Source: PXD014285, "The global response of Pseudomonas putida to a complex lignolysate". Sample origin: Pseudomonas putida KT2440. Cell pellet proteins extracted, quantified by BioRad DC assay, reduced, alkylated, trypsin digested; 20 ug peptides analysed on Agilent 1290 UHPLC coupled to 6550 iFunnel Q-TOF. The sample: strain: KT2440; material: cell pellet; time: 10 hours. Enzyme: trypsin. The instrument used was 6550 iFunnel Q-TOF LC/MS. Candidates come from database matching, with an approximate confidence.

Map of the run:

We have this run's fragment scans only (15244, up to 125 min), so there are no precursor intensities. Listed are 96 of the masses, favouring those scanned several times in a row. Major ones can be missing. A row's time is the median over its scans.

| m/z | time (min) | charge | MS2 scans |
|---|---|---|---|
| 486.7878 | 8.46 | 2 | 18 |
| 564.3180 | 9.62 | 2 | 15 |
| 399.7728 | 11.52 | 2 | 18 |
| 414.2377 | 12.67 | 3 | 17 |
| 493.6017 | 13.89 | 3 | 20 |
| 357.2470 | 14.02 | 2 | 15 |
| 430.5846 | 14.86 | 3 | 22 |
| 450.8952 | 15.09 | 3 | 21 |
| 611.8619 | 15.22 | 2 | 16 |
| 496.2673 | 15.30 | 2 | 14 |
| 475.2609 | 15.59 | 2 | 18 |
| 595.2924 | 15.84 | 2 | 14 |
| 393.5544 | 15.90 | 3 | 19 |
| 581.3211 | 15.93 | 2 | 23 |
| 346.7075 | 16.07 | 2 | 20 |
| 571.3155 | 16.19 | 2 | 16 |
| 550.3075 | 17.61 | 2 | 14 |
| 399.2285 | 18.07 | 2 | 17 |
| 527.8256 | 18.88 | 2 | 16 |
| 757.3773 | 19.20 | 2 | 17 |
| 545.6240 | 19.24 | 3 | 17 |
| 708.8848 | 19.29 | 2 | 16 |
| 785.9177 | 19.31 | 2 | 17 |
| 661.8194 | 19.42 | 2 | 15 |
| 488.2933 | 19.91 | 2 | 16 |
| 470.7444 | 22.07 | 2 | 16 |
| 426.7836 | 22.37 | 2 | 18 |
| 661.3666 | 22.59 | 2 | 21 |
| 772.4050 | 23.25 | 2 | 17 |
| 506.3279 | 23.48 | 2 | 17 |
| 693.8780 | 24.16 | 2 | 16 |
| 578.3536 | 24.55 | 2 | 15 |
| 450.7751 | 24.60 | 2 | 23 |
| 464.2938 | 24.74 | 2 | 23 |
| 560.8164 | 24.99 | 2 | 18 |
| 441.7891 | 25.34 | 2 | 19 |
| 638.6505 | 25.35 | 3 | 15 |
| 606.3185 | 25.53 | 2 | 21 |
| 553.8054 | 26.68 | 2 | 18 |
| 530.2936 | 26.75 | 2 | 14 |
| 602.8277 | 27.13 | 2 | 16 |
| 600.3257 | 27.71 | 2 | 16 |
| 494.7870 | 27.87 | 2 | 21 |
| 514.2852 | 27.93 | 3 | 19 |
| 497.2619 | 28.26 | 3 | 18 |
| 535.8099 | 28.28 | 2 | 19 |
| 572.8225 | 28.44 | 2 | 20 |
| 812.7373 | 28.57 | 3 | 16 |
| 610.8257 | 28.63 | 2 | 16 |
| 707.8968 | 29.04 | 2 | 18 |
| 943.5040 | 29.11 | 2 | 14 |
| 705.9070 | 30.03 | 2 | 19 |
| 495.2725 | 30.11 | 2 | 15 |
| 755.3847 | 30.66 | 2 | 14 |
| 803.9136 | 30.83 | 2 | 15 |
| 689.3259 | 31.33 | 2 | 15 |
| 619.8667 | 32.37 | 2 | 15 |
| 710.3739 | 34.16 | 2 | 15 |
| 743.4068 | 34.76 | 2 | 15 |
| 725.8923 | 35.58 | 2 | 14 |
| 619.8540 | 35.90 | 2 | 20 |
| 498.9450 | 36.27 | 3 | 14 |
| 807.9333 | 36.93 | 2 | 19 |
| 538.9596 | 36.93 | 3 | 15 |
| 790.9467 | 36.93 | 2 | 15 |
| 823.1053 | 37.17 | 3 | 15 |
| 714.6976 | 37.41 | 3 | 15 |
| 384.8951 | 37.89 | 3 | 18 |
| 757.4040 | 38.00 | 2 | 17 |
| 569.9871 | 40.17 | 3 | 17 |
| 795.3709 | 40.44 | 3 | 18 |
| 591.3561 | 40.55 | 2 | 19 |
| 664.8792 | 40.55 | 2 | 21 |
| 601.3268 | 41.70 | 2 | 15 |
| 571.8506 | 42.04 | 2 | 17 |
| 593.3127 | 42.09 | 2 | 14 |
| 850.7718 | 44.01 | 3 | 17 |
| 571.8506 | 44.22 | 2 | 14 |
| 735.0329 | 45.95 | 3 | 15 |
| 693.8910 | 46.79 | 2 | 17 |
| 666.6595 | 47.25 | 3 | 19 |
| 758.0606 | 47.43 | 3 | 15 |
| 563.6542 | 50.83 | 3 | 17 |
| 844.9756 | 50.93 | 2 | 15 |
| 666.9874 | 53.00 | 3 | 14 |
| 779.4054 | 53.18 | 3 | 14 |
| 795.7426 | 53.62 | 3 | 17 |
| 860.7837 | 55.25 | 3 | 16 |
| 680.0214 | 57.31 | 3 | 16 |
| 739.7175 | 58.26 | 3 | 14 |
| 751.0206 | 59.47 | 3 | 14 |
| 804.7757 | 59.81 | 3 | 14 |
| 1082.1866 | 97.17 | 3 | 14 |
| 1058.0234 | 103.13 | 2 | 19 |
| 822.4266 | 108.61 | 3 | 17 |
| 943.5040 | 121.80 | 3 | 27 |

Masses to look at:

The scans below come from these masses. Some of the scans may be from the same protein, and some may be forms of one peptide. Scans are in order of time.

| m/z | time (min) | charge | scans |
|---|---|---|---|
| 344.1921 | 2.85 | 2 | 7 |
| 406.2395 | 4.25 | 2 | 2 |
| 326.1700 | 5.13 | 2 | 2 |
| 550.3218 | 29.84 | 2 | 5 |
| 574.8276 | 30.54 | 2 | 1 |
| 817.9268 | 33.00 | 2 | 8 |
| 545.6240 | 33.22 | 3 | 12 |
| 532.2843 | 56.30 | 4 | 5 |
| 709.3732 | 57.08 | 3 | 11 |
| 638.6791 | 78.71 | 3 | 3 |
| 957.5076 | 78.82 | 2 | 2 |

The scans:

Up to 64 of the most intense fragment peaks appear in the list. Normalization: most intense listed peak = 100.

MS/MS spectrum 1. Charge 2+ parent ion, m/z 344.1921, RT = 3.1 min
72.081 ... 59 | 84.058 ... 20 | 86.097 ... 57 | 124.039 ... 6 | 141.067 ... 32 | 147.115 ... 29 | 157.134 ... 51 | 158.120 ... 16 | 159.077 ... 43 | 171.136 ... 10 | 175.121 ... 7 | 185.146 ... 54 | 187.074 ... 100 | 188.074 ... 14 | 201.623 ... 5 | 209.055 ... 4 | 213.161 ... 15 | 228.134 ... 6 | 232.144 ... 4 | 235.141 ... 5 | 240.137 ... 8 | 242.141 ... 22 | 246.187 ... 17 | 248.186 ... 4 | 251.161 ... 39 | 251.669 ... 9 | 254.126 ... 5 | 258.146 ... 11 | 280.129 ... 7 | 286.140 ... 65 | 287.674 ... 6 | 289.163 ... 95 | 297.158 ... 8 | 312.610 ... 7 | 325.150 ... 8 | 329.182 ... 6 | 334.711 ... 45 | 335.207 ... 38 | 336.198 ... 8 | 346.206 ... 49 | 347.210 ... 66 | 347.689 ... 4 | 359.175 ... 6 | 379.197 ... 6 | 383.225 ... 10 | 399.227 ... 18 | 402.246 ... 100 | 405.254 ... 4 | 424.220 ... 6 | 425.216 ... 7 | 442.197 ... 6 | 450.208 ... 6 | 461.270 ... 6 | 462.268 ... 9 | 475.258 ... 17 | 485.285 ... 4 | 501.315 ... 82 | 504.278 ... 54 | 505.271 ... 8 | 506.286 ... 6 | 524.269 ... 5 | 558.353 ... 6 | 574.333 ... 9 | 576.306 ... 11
Assigned peaks: 175.121 y1, 232.144 y2, 289.163 y3, 402.246 y4, 201.623 y4^2+, 501.315 y5, 251.161 y5^2+, 187.074 b2, 286.140 b3, 399.227 b4, 159.077 a2, 258.146 a3, 213.161 int. VI, 228.134 int. IGG, 72.081 imm V, 86.097 imm L/I
Top hit: GEVIGGR (confidence 90%)

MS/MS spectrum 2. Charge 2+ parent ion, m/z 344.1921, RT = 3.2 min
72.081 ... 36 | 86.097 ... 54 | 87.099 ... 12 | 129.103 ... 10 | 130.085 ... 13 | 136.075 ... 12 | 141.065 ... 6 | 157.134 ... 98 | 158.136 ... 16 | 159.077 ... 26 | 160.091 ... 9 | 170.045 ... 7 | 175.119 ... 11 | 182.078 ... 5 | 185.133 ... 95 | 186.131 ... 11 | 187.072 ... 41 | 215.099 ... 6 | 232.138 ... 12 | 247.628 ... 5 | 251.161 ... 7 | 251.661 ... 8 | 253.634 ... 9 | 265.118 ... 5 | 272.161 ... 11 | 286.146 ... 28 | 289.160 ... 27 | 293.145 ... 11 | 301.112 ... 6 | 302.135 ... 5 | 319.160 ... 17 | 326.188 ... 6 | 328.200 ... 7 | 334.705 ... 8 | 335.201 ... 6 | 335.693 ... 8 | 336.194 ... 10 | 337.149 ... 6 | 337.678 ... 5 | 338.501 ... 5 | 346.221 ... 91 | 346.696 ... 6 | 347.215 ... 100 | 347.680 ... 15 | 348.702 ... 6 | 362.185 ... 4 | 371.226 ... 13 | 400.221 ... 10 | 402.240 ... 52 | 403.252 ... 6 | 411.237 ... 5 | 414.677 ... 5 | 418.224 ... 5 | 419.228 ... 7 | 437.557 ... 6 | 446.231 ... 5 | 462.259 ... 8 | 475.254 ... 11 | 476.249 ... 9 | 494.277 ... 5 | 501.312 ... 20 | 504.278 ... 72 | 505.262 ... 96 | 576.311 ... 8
The same precursor as scan 1 and at about the same time. The peaks in common include scan 1's b2, y1, y2, y3, y4, y5 and y5^2+.
Assigned peaks: 175.119 y1, 232.138 y2, 289.160 y3, 402.240 y4, 501.312 y5, 251.161 y5^2+, 187.072 b2, 159.077 a2, 72.081 imm V, 86.097 imm L/I, 87.099 imm L/I M+1
Top hit: GEVIGGR (confidence 98%)

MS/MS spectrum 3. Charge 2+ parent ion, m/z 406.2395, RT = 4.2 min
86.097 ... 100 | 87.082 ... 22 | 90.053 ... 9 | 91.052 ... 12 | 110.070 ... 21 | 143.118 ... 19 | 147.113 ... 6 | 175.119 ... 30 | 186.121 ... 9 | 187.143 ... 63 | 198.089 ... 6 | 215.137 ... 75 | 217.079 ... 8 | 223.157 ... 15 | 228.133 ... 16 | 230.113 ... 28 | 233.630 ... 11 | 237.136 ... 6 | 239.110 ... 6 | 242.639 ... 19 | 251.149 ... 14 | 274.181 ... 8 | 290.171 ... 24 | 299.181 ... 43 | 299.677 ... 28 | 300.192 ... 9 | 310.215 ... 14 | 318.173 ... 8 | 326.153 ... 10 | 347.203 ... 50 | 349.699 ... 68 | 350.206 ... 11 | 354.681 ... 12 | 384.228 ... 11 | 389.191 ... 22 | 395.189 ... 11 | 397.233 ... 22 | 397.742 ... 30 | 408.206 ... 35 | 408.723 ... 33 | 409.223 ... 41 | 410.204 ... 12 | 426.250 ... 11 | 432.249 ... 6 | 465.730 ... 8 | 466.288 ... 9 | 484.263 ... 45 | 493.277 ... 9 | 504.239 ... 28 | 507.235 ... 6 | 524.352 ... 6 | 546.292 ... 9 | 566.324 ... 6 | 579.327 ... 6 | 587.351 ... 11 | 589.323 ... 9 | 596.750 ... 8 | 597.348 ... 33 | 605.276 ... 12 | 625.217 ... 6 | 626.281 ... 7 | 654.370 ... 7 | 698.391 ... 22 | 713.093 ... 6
Assigned peaks: 175.119 y1, 347.203 y3, 484.263 y4, 242.639 y4^2+, 597.348 y5, 299.181 y5^2+, 698.391 y6, 349.699 y6^2+, 215.137 b2, 566.324 b5, 233.630 y4-18^2+, 579.327 y5-18, 290.171 y5-18^2+, 310.215 b3-18, 187.143 a2, 397.233 p-18^2+, 251.149 int. IH, 86.097 imm L/I, 110.070 imm H
Top hit: ITIHTAR (confidence 98%)

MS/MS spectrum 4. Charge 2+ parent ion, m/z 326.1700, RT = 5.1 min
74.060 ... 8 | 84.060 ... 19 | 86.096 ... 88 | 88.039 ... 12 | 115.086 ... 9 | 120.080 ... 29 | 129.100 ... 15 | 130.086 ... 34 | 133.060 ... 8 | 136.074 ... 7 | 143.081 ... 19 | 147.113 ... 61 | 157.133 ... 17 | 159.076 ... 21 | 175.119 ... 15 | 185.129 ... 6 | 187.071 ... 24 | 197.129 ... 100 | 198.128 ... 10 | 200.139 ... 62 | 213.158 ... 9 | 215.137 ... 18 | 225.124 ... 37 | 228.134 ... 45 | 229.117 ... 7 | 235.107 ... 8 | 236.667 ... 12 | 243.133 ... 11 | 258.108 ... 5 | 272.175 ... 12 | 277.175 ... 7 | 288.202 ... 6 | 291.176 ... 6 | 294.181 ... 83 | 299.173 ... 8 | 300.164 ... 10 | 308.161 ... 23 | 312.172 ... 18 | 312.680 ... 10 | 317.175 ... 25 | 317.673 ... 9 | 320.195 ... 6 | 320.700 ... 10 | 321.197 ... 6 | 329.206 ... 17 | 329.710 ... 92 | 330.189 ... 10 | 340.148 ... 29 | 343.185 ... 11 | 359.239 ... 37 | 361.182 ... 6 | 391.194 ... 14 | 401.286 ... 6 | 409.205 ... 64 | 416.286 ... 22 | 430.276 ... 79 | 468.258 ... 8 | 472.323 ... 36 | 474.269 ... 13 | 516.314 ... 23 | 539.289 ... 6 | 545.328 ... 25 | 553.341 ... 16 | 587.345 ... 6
Assigned peaks: none made
Top hit: no peptide assigned

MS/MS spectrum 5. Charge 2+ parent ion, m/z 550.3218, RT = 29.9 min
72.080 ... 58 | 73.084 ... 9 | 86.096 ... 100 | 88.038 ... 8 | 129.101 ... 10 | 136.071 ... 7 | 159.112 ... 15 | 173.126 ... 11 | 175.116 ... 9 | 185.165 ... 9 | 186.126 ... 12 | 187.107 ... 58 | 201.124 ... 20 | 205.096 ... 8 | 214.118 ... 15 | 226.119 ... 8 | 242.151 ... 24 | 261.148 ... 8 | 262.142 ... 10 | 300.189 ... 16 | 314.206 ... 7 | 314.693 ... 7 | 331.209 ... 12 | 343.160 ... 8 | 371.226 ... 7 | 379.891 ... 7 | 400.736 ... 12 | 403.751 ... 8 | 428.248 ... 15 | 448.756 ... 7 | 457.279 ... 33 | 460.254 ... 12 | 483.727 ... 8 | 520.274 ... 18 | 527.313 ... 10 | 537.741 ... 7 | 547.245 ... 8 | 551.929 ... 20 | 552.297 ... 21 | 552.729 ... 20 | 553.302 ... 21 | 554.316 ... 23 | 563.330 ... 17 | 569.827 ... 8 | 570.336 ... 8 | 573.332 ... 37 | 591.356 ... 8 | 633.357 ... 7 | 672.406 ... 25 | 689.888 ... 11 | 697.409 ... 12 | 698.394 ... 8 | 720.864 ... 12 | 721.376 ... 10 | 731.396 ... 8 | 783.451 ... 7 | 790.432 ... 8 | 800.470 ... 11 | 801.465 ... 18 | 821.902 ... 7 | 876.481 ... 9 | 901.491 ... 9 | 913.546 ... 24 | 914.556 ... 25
Assigned peaks: 175.116 y1, 331.209 y3, 460.254 y4, 573.332 y5, 672.406 y6, 800.470 y7, 400.736 y7^2+, 913.546 y8, 457.279 y8^2+, 187.107 b2, 300.189 b3, 428.248 b4, 527.313 b5, 783.451 y7-17, 448.756 y8-17^2+, 159.112 a2, 242.151 int. LQ, 72.080 imm V, 86.096 imm L/I, 73.084 imm V M+1, 914.556 y8 M+1
Top hit: SVLQVLEGVR (confidence 99%)

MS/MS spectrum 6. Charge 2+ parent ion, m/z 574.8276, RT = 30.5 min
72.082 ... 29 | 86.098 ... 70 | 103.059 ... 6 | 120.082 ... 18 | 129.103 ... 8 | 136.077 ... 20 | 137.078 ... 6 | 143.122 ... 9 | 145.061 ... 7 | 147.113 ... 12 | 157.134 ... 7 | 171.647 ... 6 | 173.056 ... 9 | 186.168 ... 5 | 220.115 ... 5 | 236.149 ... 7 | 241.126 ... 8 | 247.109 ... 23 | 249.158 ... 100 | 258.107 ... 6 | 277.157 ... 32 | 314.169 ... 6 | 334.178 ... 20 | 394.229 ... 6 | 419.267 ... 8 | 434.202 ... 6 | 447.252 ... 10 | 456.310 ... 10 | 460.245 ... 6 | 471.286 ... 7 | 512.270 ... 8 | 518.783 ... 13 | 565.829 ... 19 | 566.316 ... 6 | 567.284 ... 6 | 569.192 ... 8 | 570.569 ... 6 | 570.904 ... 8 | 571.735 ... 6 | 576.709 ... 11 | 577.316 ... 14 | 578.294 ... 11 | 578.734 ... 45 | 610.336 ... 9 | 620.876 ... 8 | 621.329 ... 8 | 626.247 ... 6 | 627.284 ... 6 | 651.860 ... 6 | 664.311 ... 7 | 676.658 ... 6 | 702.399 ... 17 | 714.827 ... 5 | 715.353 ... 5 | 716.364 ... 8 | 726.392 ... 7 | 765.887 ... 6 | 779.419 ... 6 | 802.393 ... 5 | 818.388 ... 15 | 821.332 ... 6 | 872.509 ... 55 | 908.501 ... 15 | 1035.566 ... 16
Assigned peaks: 147.113 y1, 702.399 y6, 872.509 y8, 1035.566 y9, 277.157 b2, 334.178 b3, 447.252 b4, 129.103 y1-18, 249.158 a2, 419.267 a4, 565.829 p-18^2+, 566.316 p-17^2+, 314.169 int. EIA, 86.098 imm L/I, 136.077 imm Y
Top hit: LYGIEIAELK (confidence 99%)

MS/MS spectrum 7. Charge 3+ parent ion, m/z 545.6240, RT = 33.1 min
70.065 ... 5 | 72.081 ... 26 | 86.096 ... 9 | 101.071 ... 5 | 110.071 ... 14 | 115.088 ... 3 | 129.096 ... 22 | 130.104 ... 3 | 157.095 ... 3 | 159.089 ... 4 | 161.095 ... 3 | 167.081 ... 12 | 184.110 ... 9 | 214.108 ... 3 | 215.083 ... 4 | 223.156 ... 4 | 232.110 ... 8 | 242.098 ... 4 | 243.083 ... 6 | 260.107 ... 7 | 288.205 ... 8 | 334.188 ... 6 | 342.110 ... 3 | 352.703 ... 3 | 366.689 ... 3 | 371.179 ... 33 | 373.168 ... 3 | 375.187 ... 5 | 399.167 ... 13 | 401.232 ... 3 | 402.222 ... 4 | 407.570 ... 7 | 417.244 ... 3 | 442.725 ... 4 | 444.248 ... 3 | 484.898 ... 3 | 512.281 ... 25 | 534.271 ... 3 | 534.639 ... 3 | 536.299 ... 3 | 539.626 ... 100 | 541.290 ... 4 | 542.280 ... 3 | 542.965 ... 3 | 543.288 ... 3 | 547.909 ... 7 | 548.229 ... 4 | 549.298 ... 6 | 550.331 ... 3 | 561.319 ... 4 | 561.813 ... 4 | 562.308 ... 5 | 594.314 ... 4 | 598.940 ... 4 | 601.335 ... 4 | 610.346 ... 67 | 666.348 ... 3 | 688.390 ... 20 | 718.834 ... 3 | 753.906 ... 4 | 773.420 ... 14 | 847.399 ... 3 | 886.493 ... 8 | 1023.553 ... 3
Assigned peaks: 288.205 y2, 417.244 y3, 773.420 y6, 886.493 y7, 1023.553 y8, 512.281 y8^2+, 561.813 y9^2+, 610.346 y10^2+, 688.390 y12^2+, 753.906 y13^2+, 260.107 b2, 375.187 b7^2+, 601.335 y10-18^2+, 242.098 b2-18, 243.083 b2-17, 399.167 b4-17, 594.314 b6-18, 536.299 b10-18^2+, 101.071 a1, 232.110 a2, 539.626 p-18^3+, 157.095 int. GV, 334.188 int. PVH, 70.065 imm P, 72.081 imm V, 86.096 imm L/I, 110.071 imm H
Top hit: QMGVPVHINIEEIR (confidence 99%)

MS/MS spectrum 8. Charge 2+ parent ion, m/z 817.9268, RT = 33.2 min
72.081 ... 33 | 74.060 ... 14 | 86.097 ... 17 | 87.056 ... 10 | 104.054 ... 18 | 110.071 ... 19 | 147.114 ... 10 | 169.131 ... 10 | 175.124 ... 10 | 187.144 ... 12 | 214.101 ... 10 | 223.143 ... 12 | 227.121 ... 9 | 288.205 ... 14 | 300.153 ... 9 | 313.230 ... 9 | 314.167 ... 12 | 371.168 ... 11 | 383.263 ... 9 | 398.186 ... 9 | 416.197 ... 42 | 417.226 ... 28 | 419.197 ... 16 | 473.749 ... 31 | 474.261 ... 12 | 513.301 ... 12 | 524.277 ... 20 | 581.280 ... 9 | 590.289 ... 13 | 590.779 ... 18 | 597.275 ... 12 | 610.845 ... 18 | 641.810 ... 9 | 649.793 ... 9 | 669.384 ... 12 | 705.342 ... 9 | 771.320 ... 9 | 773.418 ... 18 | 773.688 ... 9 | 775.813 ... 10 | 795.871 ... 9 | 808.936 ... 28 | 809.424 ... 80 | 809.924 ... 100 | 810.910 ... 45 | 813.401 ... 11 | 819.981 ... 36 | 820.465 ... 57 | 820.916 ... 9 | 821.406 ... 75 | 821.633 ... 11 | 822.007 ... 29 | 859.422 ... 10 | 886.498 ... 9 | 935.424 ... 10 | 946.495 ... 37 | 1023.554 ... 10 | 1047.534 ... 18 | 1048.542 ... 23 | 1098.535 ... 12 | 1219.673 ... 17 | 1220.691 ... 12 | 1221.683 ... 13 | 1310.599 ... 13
The same neutral mass as scan 7, at another charge and at about the same time. The peaks in common include scan 7's y2, y6, y7 and y8.
Assigned peaks: 288.205 y2, 773.418 y6, 886.498 y7, 1023.554 y8, 1219.673 y10, 416.197 b4, 398.186 b4-18, 808.936 p-18^2+, 809.424 p-17^2+, 72.081 imm V, 86.097 imm L/I, 87.056 imm N, 104.054 imm M, 110.071 imm H, 809.924 p-17^2+ M+1
Top hit: QMGVPVHINIEEIR (confidence 90%)

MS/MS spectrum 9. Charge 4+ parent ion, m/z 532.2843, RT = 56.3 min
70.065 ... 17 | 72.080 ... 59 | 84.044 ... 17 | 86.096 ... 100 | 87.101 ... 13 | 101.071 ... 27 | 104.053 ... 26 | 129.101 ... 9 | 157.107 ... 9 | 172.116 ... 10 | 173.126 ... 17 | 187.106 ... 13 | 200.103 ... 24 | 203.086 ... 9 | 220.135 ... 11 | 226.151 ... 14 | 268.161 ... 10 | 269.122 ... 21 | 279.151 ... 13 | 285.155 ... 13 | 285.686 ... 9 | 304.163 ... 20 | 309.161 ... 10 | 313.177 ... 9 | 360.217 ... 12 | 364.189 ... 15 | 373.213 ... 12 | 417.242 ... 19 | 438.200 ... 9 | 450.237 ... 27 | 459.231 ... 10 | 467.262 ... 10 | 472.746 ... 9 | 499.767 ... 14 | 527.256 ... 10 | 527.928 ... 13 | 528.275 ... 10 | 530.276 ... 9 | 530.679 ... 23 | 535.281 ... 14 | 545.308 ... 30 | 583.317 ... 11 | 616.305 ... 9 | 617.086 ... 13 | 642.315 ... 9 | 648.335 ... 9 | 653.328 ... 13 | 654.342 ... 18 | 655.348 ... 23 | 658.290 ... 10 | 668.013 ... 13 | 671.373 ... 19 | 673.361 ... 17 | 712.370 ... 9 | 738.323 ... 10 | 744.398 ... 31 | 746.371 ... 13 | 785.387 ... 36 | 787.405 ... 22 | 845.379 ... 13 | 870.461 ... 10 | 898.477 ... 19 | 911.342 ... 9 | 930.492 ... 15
Assigned peaks: 304.163 y2, 417.242 y3, 545.308 y4, 673.361 y5, 744.398 y6, 930.492 y8, 671.373 y12^2+, 226.151 b2, 583.317 b5, 654.342 b6, 785.387 b7, 898.477 b8, 157.107 y1-18, 528.275 y4-17, 655.348 y5-18, 364.189 y6-17^2+, 187.106 int. SV, 200.103 int. AQ, 203.086 int. AM, 70.065 imm P, 72.080 imm V, 84.044 imm E-18, 86.096 imm L/I, 101.071 imm Q, 104.053 imm M, 87.101 imm L/I M+1
Top hit: KPELDAMLVAQSVAQQLER (confidence 99%)

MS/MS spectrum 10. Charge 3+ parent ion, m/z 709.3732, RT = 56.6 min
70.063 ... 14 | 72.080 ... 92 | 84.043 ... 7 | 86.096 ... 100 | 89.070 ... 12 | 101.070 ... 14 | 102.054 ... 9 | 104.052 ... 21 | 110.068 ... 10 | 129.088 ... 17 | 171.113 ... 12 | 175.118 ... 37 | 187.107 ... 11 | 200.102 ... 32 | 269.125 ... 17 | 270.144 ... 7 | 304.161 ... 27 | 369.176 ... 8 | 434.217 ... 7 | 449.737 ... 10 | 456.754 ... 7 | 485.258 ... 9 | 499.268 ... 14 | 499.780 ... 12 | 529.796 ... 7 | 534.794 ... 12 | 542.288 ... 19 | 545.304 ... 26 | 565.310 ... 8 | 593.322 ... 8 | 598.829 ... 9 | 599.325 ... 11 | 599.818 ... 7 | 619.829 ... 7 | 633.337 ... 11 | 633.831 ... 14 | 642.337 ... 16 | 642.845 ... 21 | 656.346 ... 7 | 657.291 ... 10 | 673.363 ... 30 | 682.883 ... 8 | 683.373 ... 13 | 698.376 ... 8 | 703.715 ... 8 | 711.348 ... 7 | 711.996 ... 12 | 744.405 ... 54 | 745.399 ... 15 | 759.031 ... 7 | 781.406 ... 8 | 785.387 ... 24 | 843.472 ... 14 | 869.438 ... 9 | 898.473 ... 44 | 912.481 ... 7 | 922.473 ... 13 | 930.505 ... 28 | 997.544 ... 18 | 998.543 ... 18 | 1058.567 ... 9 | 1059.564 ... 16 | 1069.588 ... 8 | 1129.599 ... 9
The same neutral mass as scan 9, in a different charge state and at about the same time. The peaks in common include scan 9's b7, b8, y2, y4, y5, y6 and y8.
Assigned peaks: 175.118 y1, 304.161 y2, 545.304 y4, 673.363 y5, 744.405 y6, 843.472 y7, 930.505 y8, 1058.567 y9, 1129.599 y10, 565.310 y10^2+, 785.387 b7, 898.473 b8, 449.737 b8^2+, 997.544 b9, 499.268 b9^2+, 534.794 b10^2+, 598.829 b11^2+, 642.337 b12^2+, 656.346 y5-17, 912.481 y8-18, 456.754 y8-18^2+, 633.337 b12-18^2+, 633.831 b12-17^2+, 703.715 p-17^3+, 171.113 int. VA, 187.107 int. SV, 200.102 int. AQ, 657.291 int. PELDAM, 70.063 imm P, 72.080 imm V, 86.096 imm L/I, 101.070 imm Q, 102.054 imm E, 104.052 imm M, 599.325 b11^2+ M+1, 642.845 b12^2+ M+1, 998.543 b9 M+1
Top hit: KPELDAMLVAQSVAQQLER (confidence 99%)

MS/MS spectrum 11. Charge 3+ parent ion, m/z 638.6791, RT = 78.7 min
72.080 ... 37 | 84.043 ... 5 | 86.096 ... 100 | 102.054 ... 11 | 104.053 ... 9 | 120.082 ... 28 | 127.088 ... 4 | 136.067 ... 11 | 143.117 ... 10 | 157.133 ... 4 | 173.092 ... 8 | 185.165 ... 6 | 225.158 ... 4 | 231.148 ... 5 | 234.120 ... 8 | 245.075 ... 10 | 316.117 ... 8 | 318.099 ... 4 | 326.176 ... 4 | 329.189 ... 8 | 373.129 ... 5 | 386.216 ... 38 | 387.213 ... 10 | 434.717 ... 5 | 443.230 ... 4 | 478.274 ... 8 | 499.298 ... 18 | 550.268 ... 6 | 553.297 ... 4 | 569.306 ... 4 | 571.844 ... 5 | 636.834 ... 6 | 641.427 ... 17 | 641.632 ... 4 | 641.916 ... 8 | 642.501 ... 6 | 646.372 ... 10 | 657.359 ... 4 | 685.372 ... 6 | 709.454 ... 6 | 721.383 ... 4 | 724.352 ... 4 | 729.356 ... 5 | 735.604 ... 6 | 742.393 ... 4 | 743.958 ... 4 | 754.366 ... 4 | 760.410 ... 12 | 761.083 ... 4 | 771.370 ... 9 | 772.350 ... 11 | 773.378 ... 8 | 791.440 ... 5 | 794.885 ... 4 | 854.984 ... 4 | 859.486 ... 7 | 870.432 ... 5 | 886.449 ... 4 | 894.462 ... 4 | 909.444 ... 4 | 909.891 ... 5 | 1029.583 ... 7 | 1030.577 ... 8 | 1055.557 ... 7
Assigned peaks: 329.189 y3, 386.216 y4, 499.298 y5, 646.372 y6, 760.410 y7, 859.486 y8, 1029.583 y10, 571.844 y11^2+, 316.117 b3, 1055.557 b10, 478.274 y9-17^2+, 791.440 y15-17^2+, 754.366 b7-18, 173.092 a2, 245.075 int. ED, 72.080 imm V, 84.043 imm E-18, 86.096 imm L/I, 102.054 imm E, 120.082 imm F
Top hit: AEDIETLLGLVNFLGPGR (confidence 99%)

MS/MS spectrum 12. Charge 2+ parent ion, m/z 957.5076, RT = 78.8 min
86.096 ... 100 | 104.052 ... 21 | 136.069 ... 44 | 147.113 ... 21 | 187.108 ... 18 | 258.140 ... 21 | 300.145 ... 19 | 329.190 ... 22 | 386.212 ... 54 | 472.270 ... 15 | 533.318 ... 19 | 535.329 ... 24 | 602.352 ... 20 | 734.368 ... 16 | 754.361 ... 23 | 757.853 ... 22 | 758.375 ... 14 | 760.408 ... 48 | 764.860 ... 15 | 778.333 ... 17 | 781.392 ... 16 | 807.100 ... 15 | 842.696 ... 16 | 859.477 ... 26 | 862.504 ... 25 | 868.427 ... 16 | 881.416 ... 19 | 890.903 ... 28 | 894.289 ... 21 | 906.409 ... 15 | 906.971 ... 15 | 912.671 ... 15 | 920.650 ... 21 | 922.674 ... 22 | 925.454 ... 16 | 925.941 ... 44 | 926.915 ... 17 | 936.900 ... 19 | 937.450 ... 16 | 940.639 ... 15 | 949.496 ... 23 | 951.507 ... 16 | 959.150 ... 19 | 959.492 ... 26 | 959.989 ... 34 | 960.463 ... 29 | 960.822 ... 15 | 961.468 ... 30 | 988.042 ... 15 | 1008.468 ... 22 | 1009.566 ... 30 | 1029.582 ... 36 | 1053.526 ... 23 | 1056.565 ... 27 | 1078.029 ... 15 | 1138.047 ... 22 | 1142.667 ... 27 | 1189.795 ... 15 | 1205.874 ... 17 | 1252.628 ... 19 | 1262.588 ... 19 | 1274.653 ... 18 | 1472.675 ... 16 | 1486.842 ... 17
Same neutral mass as scan 11, in a different charge state and at about the same time. The peaks in common include scan 11's y3, y4, y7, y8 and y10.
Assigned peaks: 329.190 y3, 386.212 y4, 760.408 y7, 859.477 y8, 1029.582 y10, 1142.667 y11, 754.361 b7-18, 86.096 imm L/I
Top hit: AEDIETLLGLVNFLGPGR (confidence 90%)

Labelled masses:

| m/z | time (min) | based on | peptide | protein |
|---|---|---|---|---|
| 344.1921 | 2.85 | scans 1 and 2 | GEVIGGR | rpsC |
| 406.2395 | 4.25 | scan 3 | ITIHTAR | rpsC |
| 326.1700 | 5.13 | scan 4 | unlabelled | - |
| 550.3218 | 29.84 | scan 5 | SVLQVLEGVR | prlC |
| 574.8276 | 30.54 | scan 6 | LYGIEIAELK | prlC |
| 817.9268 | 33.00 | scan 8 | QMGVPVHINIEEIR | rpsC |
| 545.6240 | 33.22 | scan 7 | QMGVPVHINIEEIR | rpsC |
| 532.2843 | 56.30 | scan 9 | KPELDAMLVAQSVAQQLER | rpsC |
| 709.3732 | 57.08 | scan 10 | KPELDAMLVAQSVAQQLER | rpsC |
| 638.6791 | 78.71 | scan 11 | AEDIETLLGLVNFLGPGR | nuoF |
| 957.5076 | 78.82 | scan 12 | AEDIETLLGLVNFLGPGR | nuoF |

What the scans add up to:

- Scans 1, 2, 3, 7, 8, 9 and 10: 4 peptides of Small ribosomal subunit protein uS3 (rpsC, Q88QM9). These scans cover residues 66-72, 94-126 and 205-211 of its 228 residues.
- Scans 5 and 6: 2 peptides of oligopeptidase A (prlC, Q88RN3). These scans cover residues 375-384 and 571-580 of its 683 residues.